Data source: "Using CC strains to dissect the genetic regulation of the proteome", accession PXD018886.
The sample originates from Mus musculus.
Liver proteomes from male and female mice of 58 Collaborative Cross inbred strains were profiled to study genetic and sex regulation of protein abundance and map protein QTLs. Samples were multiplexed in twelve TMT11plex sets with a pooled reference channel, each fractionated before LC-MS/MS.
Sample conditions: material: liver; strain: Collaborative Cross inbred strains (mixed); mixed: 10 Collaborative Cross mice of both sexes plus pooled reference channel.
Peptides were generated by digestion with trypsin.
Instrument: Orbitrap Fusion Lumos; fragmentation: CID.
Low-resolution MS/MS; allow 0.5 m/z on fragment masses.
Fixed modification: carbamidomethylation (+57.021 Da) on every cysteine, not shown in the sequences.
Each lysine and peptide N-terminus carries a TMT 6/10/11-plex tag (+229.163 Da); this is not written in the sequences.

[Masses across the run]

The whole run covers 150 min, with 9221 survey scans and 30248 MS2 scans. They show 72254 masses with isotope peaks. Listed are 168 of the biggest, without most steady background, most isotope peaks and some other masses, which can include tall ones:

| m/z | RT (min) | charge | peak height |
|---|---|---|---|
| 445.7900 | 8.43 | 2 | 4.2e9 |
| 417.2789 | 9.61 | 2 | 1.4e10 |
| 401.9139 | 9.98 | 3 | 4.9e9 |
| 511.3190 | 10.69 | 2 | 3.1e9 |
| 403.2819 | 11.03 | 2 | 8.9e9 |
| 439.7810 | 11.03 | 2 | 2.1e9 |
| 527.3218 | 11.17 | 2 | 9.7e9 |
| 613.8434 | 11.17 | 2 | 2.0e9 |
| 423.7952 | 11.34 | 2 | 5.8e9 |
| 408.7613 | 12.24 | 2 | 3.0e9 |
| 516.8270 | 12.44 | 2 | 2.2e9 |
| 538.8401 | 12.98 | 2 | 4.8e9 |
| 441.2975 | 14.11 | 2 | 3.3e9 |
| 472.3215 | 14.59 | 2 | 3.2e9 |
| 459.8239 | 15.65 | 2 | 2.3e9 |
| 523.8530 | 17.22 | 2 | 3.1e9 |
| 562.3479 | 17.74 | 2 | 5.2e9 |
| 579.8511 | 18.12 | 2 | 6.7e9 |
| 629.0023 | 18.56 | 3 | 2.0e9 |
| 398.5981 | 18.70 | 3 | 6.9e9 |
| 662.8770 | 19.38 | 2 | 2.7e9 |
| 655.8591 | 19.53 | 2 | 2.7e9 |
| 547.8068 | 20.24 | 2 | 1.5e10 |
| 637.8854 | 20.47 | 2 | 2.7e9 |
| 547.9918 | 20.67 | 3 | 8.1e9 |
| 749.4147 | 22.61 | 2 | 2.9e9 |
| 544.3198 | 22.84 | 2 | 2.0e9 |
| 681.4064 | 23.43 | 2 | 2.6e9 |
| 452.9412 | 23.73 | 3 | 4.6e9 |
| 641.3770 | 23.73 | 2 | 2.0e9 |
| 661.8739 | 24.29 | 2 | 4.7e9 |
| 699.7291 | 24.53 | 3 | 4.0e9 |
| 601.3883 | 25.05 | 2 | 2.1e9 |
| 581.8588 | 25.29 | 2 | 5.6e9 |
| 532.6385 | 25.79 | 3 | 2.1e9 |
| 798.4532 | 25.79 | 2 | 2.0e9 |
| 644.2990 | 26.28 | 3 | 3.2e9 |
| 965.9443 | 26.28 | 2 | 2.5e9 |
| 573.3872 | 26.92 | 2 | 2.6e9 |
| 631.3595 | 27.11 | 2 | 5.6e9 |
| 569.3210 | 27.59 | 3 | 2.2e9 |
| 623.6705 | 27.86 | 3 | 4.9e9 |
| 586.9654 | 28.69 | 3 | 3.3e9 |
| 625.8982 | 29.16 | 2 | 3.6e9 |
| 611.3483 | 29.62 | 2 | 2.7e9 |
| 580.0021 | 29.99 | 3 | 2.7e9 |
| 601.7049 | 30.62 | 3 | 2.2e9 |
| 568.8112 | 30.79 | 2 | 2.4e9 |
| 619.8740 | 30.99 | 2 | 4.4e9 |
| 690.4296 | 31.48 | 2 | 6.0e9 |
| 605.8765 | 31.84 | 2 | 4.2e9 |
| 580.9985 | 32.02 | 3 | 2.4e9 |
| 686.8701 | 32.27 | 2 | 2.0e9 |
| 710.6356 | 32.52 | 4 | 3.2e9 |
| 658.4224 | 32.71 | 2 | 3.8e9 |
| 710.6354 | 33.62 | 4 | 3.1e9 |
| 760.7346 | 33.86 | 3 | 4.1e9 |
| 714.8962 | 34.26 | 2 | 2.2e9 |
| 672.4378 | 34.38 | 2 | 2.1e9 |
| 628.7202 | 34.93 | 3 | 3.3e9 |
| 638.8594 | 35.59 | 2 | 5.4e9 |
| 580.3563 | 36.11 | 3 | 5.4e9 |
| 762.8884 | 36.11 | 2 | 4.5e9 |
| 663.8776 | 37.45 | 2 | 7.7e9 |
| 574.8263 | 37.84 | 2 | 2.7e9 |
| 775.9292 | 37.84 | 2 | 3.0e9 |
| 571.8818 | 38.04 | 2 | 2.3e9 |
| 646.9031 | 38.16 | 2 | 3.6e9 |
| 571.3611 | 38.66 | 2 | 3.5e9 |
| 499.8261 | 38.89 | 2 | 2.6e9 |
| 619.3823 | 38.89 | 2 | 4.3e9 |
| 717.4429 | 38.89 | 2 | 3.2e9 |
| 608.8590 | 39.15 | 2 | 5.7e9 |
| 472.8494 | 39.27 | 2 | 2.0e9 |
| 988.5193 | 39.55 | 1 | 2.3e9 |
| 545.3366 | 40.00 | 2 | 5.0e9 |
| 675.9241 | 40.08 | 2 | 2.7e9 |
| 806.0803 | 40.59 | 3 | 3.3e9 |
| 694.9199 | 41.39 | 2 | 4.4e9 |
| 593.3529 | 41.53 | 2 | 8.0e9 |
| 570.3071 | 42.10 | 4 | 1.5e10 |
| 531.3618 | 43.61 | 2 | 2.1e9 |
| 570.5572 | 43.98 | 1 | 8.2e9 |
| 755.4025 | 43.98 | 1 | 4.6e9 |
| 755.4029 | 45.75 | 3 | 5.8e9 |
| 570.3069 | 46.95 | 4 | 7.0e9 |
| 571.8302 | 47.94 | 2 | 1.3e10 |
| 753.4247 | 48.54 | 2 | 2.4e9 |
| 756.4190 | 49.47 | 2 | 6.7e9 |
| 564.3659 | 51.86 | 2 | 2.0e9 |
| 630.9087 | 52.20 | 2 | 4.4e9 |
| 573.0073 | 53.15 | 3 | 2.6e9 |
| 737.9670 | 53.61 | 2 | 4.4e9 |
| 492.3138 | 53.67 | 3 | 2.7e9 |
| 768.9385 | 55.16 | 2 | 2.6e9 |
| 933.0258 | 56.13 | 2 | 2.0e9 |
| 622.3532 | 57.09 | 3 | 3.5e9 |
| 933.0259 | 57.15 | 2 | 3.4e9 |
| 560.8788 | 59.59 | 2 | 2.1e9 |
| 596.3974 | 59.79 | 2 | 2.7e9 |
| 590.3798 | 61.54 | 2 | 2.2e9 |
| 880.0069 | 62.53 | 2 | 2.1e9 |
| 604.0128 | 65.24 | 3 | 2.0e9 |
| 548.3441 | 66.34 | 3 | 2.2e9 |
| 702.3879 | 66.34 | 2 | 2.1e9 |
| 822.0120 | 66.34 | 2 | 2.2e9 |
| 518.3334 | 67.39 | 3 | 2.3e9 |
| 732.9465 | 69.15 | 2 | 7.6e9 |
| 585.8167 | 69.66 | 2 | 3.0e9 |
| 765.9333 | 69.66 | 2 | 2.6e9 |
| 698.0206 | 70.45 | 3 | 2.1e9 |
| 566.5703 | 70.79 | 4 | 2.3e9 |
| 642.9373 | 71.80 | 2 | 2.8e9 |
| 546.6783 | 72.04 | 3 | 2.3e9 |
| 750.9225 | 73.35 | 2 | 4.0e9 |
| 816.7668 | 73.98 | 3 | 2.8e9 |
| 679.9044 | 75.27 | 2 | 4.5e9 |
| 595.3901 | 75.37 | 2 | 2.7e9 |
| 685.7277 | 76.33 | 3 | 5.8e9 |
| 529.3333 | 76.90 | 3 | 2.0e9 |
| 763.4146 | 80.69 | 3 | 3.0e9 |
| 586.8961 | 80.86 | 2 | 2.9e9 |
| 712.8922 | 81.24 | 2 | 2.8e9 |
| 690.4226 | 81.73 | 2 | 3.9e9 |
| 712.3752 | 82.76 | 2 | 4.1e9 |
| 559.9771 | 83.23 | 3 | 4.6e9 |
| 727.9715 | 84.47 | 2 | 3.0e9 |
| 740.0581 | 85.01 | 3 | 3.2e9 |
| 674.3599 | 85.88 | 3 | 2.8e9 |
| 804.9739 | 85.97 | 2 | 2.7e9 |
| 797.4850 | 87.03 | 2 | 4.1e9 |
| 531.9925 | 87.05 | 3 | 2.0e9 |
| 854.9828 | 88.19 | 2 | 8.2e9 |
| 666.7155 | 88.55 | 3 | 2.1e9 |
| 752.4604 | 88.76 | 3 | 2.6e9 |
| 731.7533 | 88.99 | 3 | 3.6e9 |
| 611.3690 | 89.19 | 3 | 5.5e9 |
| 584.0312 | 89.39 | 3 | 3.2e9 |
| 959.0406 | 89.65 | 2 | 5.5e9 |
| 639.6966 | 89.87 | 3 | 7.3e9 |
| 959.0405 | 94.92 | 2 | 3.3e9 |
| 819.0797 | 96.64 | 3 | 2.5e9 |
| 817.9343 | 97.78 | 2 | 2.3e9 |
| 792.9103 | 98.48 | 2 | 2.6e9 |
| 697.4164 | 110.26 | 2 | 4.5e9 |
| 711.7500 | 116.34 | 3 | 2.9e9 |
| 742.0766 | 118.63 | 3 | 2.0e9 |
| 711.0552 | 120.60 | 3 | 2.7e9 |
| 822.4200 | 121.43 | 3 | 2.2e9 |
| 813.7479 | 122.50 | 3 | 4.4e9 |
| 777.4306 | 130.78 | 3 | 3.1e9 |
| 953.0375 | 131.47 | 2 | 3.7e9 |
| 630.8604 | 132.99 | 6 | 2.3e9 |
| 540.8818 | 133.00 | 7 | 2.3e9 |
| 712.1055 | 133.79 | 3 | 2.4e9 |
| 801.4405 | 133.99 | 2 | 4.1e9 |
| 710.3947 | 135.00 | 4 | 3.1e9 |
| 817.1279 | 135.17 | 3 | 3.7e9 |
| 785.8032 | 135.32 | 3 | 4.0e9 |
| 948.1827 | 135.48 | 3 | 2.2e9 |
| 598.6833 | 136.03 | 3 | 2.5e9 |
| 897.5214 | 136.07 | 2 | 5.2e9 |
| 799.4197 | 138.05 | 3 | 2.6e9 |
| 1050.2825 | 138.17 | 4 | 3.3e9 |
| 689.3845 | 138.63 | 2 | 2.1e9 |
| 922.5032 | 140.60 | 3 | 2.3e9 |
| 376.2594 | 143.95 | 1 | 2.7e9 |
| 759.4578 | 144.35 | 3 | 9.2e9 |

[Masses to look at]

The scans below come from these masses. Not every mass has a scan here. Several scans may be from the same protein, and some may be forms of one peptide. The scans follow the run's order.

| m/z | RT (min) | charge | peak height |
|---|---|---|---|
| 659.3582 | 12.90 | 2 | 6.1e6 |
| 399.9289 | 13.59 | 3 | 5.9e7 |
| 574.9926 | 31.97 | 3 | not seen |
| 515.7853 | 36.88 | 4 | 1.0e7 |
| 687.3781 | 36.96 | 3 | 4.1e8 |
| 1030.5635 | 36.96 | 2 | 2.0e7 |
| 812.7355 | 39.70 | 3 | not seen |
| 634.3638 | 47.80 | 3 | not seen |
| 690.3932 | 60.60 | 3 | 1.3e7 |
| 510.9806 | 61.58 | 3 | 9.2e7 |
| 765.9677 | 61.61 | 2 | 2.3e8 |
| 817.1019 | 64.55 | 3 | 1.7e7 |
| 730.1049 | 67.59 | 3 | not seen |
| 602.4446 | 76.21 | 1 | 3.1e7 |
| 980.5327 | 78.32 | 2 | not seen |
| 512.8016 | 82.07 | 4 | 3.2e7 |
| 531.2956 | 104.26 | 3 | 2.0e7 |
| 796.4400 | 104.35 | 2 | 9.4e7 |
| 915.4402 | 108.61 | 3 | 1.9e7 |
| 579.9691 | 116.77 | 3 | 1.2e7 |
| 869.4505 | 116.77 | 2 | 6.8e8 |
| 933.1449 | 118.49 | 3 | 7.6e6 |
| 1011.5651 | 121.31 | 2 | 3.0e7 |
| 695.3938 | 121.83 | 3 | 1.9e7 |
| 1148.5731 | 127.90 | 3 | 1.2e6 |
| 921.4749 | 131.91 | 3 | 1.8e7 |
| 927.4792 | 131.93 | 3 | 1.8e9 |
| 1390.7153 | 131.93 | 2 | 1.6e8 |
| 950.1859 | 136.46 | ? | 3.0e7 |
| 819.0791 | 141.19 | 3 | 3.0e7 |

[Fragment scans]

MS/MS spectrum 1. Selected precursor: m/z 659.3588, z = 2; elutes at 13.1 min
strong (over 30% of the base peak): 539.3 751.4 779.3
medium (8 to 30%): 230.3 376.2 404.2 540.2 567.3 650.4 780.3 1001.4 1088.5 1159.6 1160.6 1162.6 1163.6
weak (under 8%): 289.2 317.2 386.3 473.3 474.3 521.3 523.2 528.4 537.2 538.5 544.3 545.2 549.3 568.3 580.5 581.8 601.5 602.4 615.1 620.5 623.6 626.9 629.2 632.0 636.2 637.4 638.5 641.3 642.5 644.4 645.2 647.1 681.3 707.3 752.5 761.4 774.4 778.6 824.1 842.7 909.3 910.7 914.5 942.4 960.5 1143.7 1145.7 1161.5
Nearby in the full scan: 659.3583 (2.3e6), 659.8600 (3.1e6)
Top hit: SSYPDYK
Assignment confidence: 0.95
Protein: Cytoplasmic 60S subunit biogenesis factor ZNF622 (Znf622, Q91VY9)
Ions assigned: b1 at 317.2 | y1 or a2 at 376.2 | b2-H2O at 386.3 | b2 at 404.2 | y2 or a3 at 539.3 | b3-H2O at 549.3 | b3 at 567.3 | b3 13C at 568.3 | y3-NH3 at 637.4 | precursor-H2O++ at 650.4 | y4 at 751.4 | y4 13C at 752.5 | b5 at 779.3 | b5 13C at 780.3 | b6 at 942.4 | y6 at 1001.4

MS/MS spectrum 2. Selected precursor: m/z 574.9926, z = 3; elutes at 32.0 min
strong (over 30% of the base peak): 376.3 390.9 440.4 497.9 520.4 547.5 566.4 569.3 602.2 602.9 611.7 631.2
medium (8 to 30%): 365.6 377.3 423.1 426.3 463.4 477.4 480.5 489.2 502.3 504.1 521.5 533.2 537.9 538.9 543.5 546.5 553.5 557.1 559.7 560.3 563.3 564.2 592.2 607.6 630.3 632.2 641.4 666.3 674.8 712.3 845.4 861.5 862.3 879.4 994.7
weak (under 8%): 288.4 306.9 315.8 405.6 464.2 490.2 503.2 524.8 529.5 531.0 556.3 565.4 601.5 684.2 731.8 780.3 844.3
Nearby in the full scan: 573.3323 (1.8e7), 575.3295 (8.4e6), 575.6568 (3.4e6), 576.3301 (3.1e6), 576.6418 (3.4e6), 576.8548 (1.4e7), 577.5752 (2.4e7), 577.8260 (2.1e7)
Top hit: no reliable match

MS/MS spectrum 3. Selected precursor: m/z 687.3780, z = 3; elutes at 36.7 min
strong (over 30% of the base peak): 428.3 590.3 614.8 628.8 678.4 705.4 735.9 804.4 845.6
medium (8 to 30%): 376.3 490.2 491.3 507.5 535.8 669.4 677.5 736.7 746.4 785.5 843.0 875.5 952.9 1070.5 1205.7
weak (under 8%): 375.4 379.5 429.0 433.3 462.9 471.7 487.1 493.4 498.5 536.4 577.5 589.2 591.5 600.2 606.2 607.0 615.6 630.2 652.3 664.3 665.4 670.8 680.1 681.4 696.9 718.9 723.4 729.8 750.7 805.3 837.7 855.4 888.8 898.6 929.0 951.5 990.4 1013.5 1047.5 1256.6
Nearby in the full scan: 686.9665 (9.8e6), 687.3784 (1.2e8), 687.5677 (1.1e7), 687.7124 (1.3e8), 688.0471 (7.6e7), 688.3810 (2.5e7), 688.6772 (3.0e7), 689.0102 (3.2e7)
Top hit: RSPVADSAGWVDVDK
Assignment confidence: 0.99
Protein: Sulfide:quinone oxidoreductase, mitochondrial (Sqor, Q9R112)
Ions assigned: y1 at 376.3 | b6++ at 428.3 | b7++ at 471.7 | y2 at 491.3 | b8++ at 507.5 | b9++ at 535.8 | y3 at 590.3 | y3 13C at 591.5 | b10++ at 628.8 | b4 at 669.4 | b11++ at 678.4 | y4 at 705.4 | b5-NH3 at 723.4 | b12++ at 735.9 | y12++ at 746.4 | b13++ or y13-H2O++ at 785.5 | y5 at 804.4 | y5 13C at 805.3 | b14++ at 843.0 | b6 at 855.4 | b8 at 1013.5 | y7 at 1047.5 | b9 at 1070.5 | y9 at 1205.7 | b10 at 1256.6

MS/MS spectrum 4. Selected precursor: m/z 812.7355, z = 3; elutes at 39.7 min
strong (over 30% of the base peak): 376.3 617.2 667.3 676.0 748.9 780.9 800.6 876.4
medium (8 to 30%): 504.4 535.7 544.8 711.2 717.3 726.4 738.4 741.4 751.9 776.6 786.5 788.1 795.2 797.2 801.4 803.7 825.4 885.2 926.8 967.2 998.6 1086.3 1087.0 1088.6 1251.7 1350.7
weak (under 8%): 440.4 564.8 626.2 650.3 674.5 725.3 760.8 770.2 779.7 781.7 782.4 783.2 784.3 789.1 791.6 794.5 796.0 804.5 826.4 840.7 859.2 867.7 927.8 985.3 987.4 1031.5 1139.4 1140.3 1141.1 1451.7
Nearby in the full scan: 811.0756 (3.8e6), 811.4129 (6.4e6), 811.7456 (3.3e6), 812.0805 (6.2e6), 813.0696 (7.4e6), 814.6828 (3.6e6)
Top hit: EWEGQGATYVTCSAYQK
Assignment confidence: 0.99
Protein: SH3 and PX domain-containing protein 2A (Sh3pxd2a, O89032)
Ions assigned: y1 at 376.3 | y2 at 504.4 | b8++ at 544.8 | b9-H2O++ at 617.2 | y3 at 667.3 | b3 at 674.5 | b10++ at 676.0 | y10++ at 725.3 | b11++ at 726.4 | y4 at 738.4 | y11++ at 760.8 | y5 at 825.4 | b14-H2O++ at 876.4 | b15++ at 967.2 | b8 at 1088.6 | b9 at 1251.7 | b10 at 1350.7 | b11 at 1451.7

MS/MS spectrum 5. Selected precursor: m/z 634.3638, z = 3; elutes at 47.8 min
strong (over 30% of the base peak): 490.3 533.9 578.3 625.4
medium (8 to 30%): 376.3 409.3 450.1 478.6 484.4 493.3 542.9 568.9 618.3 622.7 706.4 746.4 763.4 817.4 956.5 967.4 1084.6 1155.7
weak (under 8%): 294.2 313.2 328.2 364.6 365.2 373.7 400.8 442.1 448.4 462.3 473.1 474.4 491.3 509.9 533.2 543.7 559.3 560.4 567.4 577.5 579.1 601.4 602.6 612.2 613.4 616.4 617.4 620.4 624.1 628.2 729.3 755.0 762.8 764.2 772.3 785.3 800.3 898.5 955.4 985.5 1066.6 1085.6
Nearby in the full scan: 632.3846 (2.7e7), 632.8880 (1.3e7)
Top hit: ESLPELSVAQQNK
Assignment confidence: 0.99
Protein: COP9 signalosome complex subunit 7b (Cops7b, Q8BV13)
Ions assigned: y4++ at 373.7 | y1 at 376.3 | y5++ at 409.3 | b7-H2O++ at 484.4 | y2 at 490.3 | y2 13C at 491.3 | b7++ or y7-H2O++ at 493.3 | b8-H2O++ at 533.9 | b8++ at 542.9 | b3 at 559.3 | b3 13C at 560.4 | b9++ at 578.3 | y3 at 618.3 | b11++ at 706.4 | y4-NH3 at 729.3 | y4 at 746.4 | y5 at 817.4 | b6 at 898.5 | b7-H2O at 967.4 | b7 at 985.5 | b8-H2O at 1066.6 | b8 at 1084.6 | b8 13C at 1085.6 | b9 at 1155.7

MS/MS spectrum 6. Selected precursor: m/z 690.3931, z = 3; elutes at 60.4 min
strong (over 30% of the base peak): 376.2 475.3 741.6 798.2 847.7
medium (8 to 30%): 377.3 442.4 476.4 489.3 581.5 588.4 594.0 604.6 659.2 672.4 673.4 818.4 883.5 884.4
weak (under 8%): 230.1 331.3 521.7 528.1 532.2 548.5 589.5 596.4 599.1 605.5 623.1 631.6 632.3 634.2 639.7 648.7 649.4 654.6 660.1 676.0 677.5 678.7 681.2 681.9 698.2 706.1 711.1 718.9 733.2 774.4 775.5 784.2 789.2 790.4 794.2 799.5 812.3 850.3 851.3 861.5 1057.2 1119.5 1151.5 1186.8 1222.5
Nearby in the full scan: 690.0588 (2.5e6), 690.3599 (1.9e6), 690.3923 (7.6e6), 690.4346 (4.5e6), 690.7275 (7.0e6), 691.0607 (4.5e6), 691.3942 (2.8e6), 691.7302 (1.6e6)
Top hit: TPQAANAPDLSDAIVK
Assignment confidence: 0.99
Protein: Bridge-like lipid transfer protein family member 3B (Bltp3b, A2RSJ4)
Ions assigned: b1 at 331.3 | y1 at 376.2 | y1 13C at 377.3 | b7++ at 442.4 | y2 at 475.3 | y2 13C at 476.4 | y3 at 588.4 | y3 13C at 589.5 | y9++ at 594.0 | b10++ at 604.6 | b13++ at 741.6 | y5 at 774.4 | b14++ at 798.2 | b15++ at 847.7 | y6 at 861.5 | b7 at 883.5 | b7 13C at 884.4

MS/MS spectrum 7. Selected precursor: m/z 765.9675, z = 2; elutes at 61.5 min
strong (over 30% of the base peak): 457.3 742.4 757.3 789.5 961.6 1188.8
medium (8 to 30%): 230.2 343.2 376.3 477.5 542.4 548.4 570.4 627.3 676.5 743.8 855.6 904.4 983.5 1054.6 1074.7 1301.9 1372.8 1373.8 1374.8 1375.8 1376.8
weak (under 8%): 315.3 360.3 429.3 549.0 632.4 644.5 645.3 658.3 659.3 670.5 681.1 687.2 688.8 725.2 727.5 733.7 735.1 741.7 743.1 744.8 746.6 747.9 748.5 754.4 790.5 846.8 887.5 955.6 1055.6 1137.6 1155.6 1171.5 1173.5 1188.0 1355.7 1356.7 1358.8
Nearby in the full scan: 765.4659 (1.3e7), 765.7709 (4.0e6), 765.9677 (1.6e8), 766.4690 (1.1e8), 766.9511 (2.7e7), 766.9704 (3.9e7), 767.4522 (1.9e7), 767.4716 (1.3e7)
Top hit: LNIGDLQATK
Assignment confidence: 0.99
Protein: 26S proteasome non-ATPase regulatory subunit 13 (Psmd13, Q9WVJ2)
Ions assigned: a1 at 315.3 | b1 at 343.2 | y1 at 376.3 | a2 at 429.3 | b2 at 457.3 | y2 at 477.5 | a3 at 542.4 | y3 at 548.4 | b3 at 570.4 | b4 at 627.3 | y4 at 676.5 | b5 at 742.4 | precursor-H2O++ at 757.3 | y5 at 789.5 | y5 13C at 790.5 | b6 at 855.6 | y6-NH3 at 887.5 | y6 at 904.4 | a7 at 955.6 | y7 at 961.6 | b7 at 983.5 | b8 at 1054.6 | b8 13C at 1055.6 | y8 at 1074.7 | b9-H2O at 1137.6 | b9 at 1155.6 | y9 at 1188.8

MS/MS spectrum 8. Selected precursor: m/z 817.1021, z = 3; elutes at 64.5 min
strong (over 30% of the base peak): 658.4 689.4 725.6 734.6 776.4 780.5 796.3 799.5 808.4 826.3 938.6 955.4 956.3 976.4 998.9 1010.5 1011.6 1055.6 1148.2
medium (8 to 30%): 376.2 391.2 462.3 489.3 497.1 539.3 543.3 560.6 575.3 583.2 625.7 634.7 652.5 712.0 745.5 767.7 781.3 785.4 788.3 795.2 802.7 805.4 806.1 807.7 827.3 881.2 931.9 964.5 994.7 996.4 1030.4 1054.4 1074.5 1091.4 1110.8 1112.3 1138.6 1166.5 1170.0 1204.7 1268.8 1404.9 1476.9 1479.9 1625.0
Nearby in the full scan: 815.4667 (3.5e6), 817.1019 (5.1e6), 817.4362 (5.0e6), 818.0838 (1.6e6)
Top hit: PVLLQTEQEQVEHNLASER
Assignment confidence: 0.99
Protein: Acetyl-coenzyme A thioesterase (Acot12, Q9DBK0)
Ions assigned: y3 at 391.2 | y4 at 462.3 | b3 at 539.3 | y5 at 575.3 | b9++ at 634.7 | b4 at 652.5 | y6 at 689.4 | b5 at 780.5 | y7 at 826.3 | y7 13C at 827.3 | b13++ at 881.2 | y8 at 955.4 | b15++ at 994.7 | b7 at 1010.5 | b16++ at 1030.4 | y9 at 1054.4 | b8 at 1138.6

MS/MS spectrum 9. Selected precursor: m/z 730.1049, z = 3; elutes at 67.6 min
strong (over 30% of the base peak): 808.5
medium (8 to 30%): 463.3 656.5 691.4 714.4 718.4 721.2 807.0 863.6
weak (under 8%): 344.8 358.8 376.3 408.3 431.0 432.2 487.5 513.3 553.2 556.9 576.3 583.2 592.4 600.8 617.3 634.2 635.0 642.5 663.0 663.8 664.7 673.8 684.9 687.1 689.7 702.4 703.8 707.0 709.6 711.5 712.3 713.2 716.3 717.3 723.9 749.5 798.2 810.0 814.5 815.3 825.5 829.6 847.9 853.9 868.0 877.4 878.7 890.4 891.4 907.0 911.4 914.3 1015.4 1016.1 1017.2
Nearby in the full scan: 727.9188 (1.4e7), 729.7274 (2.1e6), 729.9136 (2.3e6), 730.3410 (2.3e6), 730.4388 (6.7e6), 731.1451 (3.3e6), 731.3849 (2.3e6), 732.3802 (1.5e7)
Top hit: KEVPLSAQWDISK
Assignment confidence: 0.99
Protein: Acetyl-coenzyme A thioesterase (Acot12, Q9DBK0)
Ions assigned: y1 at 376.3 | y2 at 463.3 | b6++ at 556.9 | y3 at 576.3 | b7++ at 592.4 | b8++ at 656.5 | y4 at 691.4 | b10++ at 807.0 | b11++ at 863.6 | y5 at 877.4 | b12++ at 907.0

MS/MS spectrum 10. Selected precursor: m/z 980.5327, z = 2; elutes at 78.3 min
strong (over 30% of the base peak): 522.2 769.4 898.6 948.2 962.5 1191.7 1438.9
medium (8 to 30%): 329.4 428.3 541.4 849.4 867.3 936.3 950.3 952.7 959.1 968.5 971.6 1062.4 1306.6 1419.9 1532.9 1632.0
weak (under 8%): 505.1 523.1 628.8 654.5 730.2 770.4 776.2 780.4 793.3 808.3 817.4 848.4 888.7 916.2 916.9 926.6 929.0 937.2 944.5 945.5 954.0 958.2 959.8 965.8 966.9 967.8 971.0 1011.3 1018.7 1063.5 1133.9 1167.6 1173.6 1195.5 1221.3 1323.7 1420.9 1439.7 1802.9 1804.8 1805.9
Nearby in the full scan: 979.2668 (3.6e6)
Top hit: VVILDEPTAGVDPYSR
Assignment confidence: 0.99
Protein: Phospholipid-transporting ATPase ABCA1 (Abca1, P41233)
Ions assigned: b1 at 329.4 | b2 at 428.3 | y4-NH3 at 505.1 | y4 at 522.2 | y4 13C at 523.1 | b3 at 541.4 | b4 at 654.5 | b5 at 769.4 | b5 13C at 770.4 | y7 at 793.3 | b6 at 898.6 | precursor-H2O++ at 971.6 | y10 at 1062.4 | y10 13C at 1063.5 | b9 at 1167.6 | y11-H2O at 1173.6 | y11 at 1191.7 | y12 at 1306.6 | b11 at 1323.7 | y13 at 1419.9 | b12 at 1438.9 | b12 13C at 1439.7 | y14 at 1532.9 | y15 at 1632.0

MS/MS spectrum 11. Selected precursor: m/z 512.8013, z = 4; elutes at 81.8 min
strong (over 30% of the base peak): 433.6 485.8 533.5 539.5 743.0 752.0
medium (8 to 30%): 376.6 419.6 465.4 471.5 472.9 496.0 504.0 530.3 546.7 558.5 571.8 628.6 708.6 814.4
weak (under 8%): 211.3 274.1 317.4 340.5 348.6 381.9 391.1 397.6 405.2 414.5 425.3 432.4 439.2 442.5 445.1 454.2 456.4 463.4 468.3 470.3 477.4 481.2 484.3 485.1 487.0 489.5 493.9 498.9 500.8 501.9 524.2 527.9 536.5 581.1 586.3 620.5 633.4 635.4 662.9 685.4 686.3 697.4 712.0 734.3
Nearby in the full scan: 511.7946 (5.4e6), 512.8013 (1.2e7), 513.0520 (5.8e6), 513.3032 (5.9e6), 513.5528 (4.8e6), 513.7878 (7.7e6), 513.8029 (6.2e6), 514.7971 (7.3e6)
Top hit: HHGLNVLAALCSIGK
Assignment confidence: 0.98
Protein: Gasdermin-D (Gsdmd, Q9D8T2)
Ions assigned: y1 at 376.6 | b10+++ at 419.6 | y2 at 433.6 | b11+++ at 472.9 | a3 at 533.5 | y3 at 546.7 | b10++ at 628.6 | b11++ at 708.6 | b12-H2O++ at 743.0 | b12++ at 752.0

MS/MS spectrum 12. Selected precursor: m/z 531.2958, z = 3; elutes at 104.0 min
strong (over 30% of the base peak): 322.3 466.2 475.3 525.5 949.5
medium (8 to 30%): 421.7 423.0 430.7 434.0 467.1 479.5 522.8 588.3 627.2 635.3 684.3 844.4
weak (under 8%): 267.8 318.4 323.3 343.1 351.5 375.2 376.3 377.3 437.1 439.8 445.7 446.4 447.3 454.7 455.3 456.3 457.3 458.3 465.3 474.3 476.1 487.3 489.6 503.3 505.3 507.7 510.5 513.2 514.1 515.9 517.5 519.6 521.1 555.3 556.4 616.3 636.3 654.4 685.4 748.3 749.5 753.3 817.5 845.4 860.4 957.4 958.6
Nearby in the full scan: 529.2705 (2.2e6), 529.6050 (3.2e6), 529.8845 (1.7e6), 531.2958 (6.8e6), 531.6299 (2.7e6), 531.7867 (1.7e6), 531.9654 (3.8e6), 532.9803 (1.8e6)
Top hit: ILVECLTPDFR
Assignment confidence: 0.99
Protein: Lipoyl synthase, mitochondrial (Lias, Q99M04)
Ions assigned: y2 at 322.3 | b5++ at 423.0 | y3 at 437.1 | y7++ at 454.7 | b2 at 456.3 | b6++ at 479.5 | precursor-H2O+++ at 525.5 | b3 at 555.3 | b3 13C at 556.4 | y5 at 635.3 | y5 13C at 636.3 | b4 at 684.3 | b4 13C at 685.4 | y6 at 748.3 | y6 13C at 749.5 | b5 at 844.4 | b5 13C at 845.4 | b6 at 957.4

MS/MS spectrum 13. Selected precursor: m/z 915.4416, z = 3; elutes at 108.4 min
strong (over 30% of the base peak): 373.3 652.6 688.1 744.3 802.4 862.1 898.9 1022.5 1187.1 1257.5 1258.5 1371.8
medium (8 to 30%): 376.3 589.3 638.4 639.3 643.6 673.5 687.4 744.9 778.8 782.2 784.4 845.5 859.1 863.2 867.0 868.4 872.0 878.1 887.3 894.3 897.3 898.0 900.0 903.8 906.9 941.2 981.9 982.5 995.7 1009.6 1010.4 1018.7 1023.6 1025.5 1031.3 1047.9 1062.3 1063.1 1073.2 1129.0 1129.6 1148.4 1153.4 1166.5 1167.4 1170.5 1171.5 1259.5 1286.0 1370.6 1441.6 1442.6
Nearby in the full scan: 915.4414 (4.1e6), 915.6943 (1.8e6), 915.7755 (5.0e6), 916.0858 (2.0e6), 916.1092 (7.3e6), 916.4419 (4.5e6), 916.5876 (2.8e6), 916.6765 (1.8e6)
Top hit: LFVGGGFDGSHAISCVEMYDPTR
Assignment confidence: 0.99
Protein: Influenza virus NS1A-binding protein homolog (Ivns1abp, Q920Q8)
Ions assigned: y3 at 373.3 | b3 at 589.3 | b11-H2O++ at 643.6 | b11++ at 652.6 | b12++ at 688.1 | b13++ at 744.3 | y6 at 782.2 | b15-H2O++ at 859.1 | y15++ at 862.1 | b15++ at 868.4 | y7-NH3 at 894.3 | b17++ at 981.9 | y8 at 1010.4 | b8 at 1022.5 | b8 13C at 1023.6 | b18++ at 1047.9 | b19++ at 1129.0 | y9-NH3 at 1153.4 | b10 at 1166.5 | b10 13C at 1167.4 | y9 at 1170.5 | y10 at 1257.5 | y10 13C at 1258.5 | b22++ at 1286.0 | y11 at 1370.6 | y12 at 1441.6 | y12 13C at 1442.6

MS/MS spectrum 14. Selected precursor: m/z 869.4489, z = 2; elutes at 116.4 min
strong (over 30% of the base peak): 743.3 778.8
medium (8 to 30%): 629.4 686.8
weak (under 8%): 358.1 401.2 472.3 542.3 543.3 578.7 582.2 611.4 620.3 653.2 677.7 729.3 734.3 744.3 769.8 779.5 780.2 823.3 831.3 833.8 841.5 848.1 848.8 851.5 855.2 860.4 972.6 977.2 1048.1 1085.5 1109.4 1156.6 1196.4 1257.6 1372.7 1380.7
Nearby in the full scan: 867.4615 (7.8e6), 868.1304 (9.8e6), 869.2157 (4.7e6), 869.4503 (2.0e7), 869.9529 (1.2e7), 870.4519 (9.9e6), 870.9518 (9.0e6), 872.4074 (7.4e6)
Top hit: QALSPDMLATDLAY
Assignment confidence: 0.99
Protein: Argininosuccinate lyase (Asl, Q91YI0)
Ions assigned: b3 at 542.3 | b3 13C at 543.3 | b4 at 629.4 | y6 at 653.2 | b6-H2O at 823.3 | b6 at 841.5 | precursor-H2O++ at 860.4 | b7 at 972.6 | b8 at 1085.5 | y10 at 1109.4 | b9 at 1156.6 | y11 at 1196.4 | b10 at 1257.6 | b11 at 1372.7

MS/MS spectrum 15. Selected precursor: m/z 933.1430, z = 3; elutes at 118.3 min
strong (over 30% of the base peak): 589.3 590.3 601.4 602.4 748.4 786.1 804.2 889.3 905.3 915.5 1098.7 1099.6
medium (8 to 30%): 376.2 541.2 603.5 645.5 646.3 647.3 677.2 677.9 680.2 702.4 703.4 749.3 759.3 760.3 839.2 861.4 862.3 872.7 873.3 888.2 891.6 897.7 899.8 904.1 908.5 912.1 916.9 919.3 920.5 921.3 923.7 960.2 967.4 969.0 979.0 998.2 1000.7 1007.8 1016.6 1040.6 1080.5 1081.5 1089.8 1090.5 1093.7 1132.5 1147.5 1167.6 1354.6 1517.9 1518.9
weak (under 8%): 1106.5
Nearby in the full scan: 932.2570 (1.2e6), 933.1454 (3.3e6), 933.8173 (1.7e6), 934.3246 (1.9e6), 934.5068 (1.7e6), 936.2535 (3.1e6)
Top hit: EFSFVQLSDAYSTGSSLM[+15.9949]PQK picked at isotope +1
Assignment confidence: 0.50
Lower-ranked matches: EFSFVQ[+0.9840]LSDAYSTGSSLM[+15.9949]PQK (confidence 0.15); other (confidence 0.35)
Protein: Argininosuccinate lyase (Asl, Q91YI0), if the peptide is right
Ions assigned, taking the likeliest candidate: y1 at 376.2 | y3 at 601.4 | y3 13C at 602.4 | b10++ at 677.2 | y4 at 748.4 | y4 13C at 749.3 | b11++ at 759.3 | b5 at 839.2 | y5 at 861.4 | y15++ at 915.5 | b6 at 967.4 | b7 at 1080.5 | b7 13C at 1081.5 | b18++ at 1098.7 | b19++ at 1147.5 | b8 at 1167.6

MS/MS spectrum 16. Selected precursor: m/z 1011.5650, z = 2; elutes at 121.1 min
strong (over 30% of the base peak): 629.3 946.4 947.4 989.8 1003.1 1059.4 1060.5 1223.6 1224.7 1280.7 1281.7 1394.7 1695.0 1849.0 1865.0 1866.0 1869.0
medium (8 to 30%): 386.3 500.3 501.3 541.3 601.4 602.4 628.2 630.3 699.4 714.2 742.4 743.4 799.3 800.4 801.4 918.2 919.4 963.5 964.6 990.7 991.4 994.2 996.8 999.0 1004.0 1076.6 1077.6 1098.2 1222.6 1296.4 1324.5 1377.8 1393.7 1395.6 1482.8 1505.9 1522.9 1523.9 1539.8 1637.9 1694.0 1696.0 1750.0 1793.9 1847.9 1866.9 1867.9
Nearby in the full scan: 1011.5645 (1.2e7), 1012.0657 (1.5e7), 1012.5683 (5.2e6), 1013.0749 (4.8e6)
Top hit: VGNELGFLYTASGPLVR
Assignment confidence: 0.99
Protein: Lipoyl synthase, mitochondrial (Lias, Q99M04)
Ions assigned: b2 at 386.3 | b3 at 500.3 | y5 at 541.3 | a4 at 601.4 | y6 at 628.2 | b4 at 629.3 | b4 13C at 630.3 | y7 at 699.4 | b5 at 742.4 | b6 at 799.3 | y8 at 800.4 | y8 13C at 801.4 | b7 at 946.4 | y9 at 963.5 | b8 at 1059.4 | y10 at 1076.6 | b9 at 1222.6 | y11 at 1223.6 | y11 13C at 1224.7 | y12 at 1280.7 | y13 at 1393.7 | b11 at 1394.7 | b11 13C at 1395.6 | y14 at 1522.9 | y16 at 1694.0 | b16 at 1847.9

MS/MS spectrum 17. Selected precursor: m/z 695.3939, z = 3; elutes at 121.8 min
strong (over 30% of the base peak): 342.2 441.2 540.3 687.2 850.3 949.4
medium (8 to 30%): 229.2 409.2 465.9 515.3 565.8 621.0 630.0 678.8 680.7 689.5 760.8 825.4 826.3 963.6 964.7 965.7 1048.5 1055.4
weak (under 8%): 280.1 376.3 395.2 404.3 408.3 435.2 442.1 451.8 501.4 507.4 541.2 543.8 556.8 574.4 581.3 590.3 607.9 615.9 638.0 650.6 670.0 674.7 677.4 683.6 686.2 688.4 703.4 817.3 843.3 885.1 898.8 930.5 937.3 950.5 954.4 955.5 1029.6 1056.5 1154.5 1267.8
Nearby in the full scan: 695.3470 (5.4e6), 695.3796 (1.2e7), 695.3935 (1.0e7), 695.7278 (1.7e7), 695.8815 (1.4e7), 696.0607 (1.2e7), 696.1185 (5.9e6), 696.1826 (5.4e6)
Top hit: KTELVTQMMEFIR
Assignment confidence: 0.99
Protein: Maestro heat-like repeat-containing protein family member 1 (Mroh1, E0CZ22)
Ions assigned: b3++ at 409.2 | y3 at 435.2 | b4++ at 465.9 | b5++ at 515.3 | b6++ at 565.8 | b7-H2O++ at 621.0 | b7++ at 630.0 | y5-H2O at 677.4 | precursor-H2O+++ at 689.5 | b9++ at 760.8 | b10++ at 825.4 | b4 at 930.5 | y7 at 954.4 | b5 at 1029.6 | y8 at 1055.4 | y8 13C at 1056.5 | y9 at 1154.5 | y10 at 1267.8

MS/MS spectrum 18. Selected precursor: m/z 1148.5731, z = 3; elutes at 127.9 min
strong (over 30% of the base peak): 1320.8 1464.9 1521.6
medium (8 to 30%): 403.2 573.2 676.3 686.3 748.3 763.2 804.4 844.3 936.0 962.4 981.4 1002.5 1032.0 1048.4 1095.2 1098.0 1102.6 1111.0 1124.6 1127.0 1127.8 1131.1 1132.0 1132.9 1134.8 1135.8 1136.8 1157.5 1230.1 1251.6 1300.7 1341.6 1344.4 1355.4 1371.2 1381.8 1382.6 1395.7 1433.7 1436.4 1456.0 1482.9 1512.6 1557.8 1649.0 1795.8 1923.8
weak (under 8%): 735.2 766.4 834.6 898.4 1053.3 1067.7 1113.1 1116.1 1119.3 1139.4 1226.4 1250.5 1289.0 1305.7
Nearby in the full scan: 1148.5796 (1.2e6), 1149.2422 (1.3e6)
Top hit: DM[+15.9949]LASPSTSGQLSQFGASLYGQQSALGLPMR
Assignment confidence: 0.99
Protein: CCR4-NOT transcription complex subunit 2 (Cnot2, Q8C5L3)
Ions assigned: y3 at 403.2 | y5 at 573.2 | b4 at 676.3 | y6 at 686.3 | a5 at 735.2 | b5 at 763.2 | y8 at 844.3 | y18++ or b17++ at 962.4 | b8 at 1048.4 | y21++ at 1127.0 | y11-H2O at 1139.4 | y11 at 1157.5 | b23++ at 1300.7 | y12 at 1320.8 | y26++ at 1341.6 | b24++ at 1344.4 | y13 or b12 at 1433.7 | b26++ at 1436.4 | b27-H2O++ at 1456.0 | b27++ at 1464.9 | b28++ at 1521.6 | y16 or b14 at 1649.0 | b15 or y17 at 1795.8 | y18 or b17 at 1923.8

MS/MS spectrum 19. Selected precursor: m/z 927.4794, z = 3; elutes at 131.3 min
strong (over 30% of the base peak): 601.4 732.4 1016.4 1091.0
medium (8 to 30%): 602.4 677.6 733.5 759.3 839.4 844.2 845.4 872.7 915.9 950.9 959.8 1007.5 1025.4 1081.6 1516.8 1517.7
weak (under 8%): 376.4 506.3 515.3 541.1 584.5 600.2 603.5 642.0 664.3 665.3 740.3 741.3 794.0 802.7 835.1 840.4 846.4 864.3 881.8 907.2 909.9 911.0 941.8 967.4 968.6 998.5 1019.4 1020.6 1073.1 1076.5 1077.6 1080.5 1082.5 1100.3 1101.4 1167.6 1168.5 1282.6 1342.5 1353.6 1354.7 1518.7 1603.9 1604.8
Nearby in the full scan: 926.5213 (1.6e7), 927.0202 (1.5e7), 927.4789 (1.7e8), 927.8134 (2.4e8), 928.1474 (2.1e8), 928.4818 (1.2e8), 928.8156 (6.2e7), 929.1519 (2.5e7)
Top hit: EFSFVQLSDAYSTGSSLMPQK
Assignment confidence: 0.99
Protein: Argininosuccinate lyase (Asl, Q91YI0)
Ions assigned: y1 at 376.4 | b2 at 506.3 | y3 at 601.4 | y3 13C at 602.4 | b10++ at 677.6 | y4 at 732.4 | y4 13C at 733.5 | b4 at 740.3 | b4 13C at 741.3 | b11++ at 759.3 | b12++ at 802.7 | b5 at 839.4 | b5 13C at 840.4 | b13-H2O++ at 844.2 | y5 at 845.4 | y5 13C at 846.4 | b15-H2O++ at 915.9 | b6 at 967.4 | b17-H2O++ at 1016.4 | y7 at 1019.4 | y7 13C at 1020.6 | b17++ at 1025.4 | y8 at 1076.5 | y8 13C at 1077.6 | b7 at 1080.5 | b18-H2O++ at 1081.6 | b18++ at 1091.0 | b8 at 1167.6 | b8 13C at 1168.5 | b9 at 1282.6 | b10 at 1353.6 | b11 at 1516.8 | b12 at 1603.9 | b12 13C at 1604.8

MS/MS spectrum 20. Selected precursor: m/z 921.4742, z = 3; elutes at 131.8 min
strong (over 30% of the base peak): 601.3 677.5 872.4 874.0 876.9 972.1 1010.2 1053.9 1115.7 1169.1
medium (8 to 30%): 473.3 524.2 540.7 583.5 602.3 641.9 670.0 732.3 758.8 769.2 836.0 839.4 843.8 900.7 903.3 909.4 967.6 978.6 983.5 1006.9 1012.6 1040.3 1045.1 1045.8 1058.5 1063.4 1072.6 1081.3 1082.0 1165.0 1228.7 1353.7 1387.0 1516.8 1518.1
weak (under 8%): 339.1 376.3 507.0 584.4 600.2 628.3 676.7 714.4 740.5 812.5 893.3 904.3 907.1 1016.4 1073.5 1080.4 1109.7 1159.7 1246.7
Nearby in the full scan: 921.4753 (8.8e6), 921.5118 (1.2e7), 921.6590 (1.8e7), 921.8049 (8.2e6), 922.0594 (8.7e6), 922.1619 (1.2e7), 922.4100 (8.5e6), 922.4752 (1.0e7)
Top hit: EFSFVQLSDAYST[-18.0106]GSSLMPQK
Assignment confidence: 0.20
Lower-ranked matches: EFSFVQLSDAYSTGS[-18.0106]SLMPQK (confidence 0.05); EFSFVQLSDAYS[-18.0106]TGSSLMPQK (confidence 0.05); EFSFVQLSDAYSTGSS[-18.0106]LMPQK (confidence 0.05); other (confidence 0.65)
The site of the modification is ambiguous.
Protein: Argininosuccinate lyase (Asl, Q91YI0), if the peptide is right
Ions assigned, taking the likeliest candidate: y1 at 376.3 | y3-H2O at 583.5 | y3 at 601.3 | y3 13C at 602.3 | b9++ at 641.9 | b10++ at 677.5 | y4-H2O at 714.4 | y4 at 732.3 | b4 at 740.5 | b11++ at 758.8 | b5 at 839.4 | b13++ at 843.8 | b14++ at 872.4 | b15-H2O++ at 907.1 | b6 at 967.6 | b17-H2O++ at 1006.9 | y8-H2O at 1058.5 | b18-H2O++ at 1072.6 | b7 at 1080.4 | b18++ at 1082.0 | y9 at 1159.7 | y10-H2O at 1228.7 | y10 at 1246.7 | b10 at 1353.7 | b11 at 1516.8

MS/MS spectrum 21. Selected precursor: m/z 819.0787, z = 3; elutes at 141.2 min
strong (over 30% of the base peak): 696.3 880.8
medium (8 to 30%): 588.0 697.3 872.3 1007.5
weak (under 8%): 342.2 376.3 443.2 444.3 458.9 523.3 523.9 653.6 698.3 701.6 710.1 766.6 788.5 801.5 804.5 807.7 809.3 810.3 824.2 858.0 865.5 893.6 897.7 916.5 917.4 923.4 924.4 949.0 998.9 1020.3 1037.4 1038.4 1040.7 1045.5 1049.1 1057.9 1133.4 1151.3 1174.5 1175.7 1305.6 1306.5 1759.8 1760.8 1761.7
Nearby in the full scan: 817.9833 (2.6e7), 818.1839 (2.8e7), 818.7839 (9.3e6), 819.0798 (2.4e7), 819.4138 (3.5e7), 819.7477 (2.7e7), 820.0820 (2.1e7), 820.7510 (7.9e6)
Top hit: ETIEDVEEMLNNLPGVTSVH
Assignment confidence: 0.99
Protein: 26S proteasome non-ATPase regulatory subunit 13 (Psmd13, Q9WVJ2)
Ions assigned: y3 at 342.2 | y4 at 443.2 | y4 13C at 444.3 | b7++ at 523.3 | b8++ at 588.0 | y7 at 696.3 | y7 13C at 697.3 | b10++ at 710.1 | y8 at 809.3 | b13-NH3++ at 872.3 | b13++ at 880.8 | b6 at 916.5 | b6 13C at 917.4 | y9 at 923.4 | y9 13C at 924.4 | b16++ at 1007.5 | y10 at 1037.4 | b7 at 1045.5 | b17++ at 1057.9 | b8 at 1174.5 | b9 at 1305.6 | b9 13C at 1306.5 | b13 at 1759.8

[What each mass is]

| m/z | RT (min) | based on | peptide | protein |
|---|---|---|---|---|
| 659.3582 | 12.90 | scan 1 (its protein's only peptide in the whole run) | SSYPDYK | Znf622 (rests on one peptide) |
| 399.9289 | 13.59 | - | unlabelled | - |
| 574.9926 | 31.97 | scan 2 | unlabelled | - |
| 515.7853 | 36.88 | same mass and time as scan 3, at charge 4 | RSPVADSAGWVDVDK | Sqor |
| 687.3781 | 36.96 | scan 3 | RSPVADSAGWVDVDK | Sqor |
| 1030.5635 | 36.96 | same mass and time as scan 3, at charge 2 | RSPVADSAGWVDVDK | Sqor |
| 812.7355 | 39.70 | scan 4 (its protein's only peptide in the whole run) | EWEGQGATYVTCSAYQK | Sh3pxd2a (rests on one peptide) |
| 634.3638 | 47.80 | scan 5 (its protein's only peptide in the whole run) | ESLPELSVAQQNK | Cops7b (rests on one peptide) |
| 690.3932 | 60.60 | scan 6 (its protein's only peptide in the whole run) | TPQAANAPDLSDAIVK | Bltp3b (rests on one peptide) |
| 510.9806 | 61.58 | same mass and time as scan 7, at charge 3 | LNIGDLQATK | Psmd13 |
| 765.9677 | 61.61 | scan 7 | LNIGDLQATK | Psmd13 |
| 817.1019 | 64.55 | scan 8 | PVLLQTEQEQVEHNLASER | Acot12 |
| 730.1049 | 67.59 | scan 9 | KEVPLSAQWDISK | Acot12 |
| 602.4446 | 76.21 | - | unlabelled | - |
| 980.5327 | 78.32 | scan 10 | VVILDEPTAGVDPYSR | Abca1 |
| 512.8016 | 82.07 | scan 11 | HHGLNVLAALCSIGK | Gsdmd |
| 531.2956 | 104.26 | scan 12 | ILVECLTPDFR | Lias |
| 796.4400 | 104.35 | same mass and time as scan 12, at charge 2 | ILVECLTPDFR | Lias |
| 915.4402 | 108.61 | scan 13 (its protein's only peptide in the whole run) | LFVGGGFDGSHAISCVEMYDPTR | Ivns1abp (rests on one peptide) |
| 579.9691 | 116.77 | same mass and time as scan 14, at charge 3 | QALSPDMLATDLAY | Asl |
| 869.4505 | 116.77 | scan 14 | QALSPDMLATDLAY | Asl |
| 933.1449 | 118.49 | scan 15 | EFSFVQLSDAYSTGSSLM[+15.9949]PQK picked at isotope +1 (only a guess) | Asl, if the peptide is right |
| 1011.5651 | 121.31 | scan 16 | VGNELGFLYTASGPLVR | Lias |
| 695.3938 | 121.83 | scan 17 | KTELVTQMMEFIR | Mroh1 |
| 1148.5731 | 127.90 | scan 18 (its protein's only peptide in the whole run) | DM[+15.9949]LASPSTSGQLSQFGASLYGQQSALGLPMR | Cnot2 (rests on one peptide) |
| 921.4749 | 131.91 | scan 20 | EFSFVQLSDAYST[-18.0106]GSSLMPQK (only a guess) | Asl, if the peptide is right |
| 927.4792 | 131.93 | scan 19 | EFSFVQLSDAYSTGSSLMPQK | Asl |
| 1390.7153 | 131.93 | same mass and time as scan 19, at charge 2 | EFSFVQLSDAYSTGSSLMPQK | Asl |
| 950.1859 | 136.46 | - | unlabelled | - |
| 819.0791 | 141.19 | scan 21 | ETIEDVEEMLNNLPGVTSVH | Psmd13 |

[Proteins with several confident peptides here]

- Scans 7 and 21: 2 peptides of 26S proteasome non-ATPase regulatory subunit 13 (Psmd13, Q9WVJ2). These scans cover residues 123-152 of its 376 residues.
- Scans 8 and 9: 2 peptides of Acetyl-coenzyme A thioesterase (Acot12, Q9DBK0). These scans cover residues 126-144 and 336-348 of its 556 residues.
- Scans 12 and 16: 2 peptides of Lipoyl synthase, mitochondrial (Lias, Q99M04). These scans cover residues 206-216 and 333-349 of its 373 residues.
- Scans 14 and 19: 2 peptides of Argininosuccinate lyase (Asl, Q91YI0). These scans cover residues 267-287 and 362-375 of its 464 residues. Scans 15 and 20 may belong here too.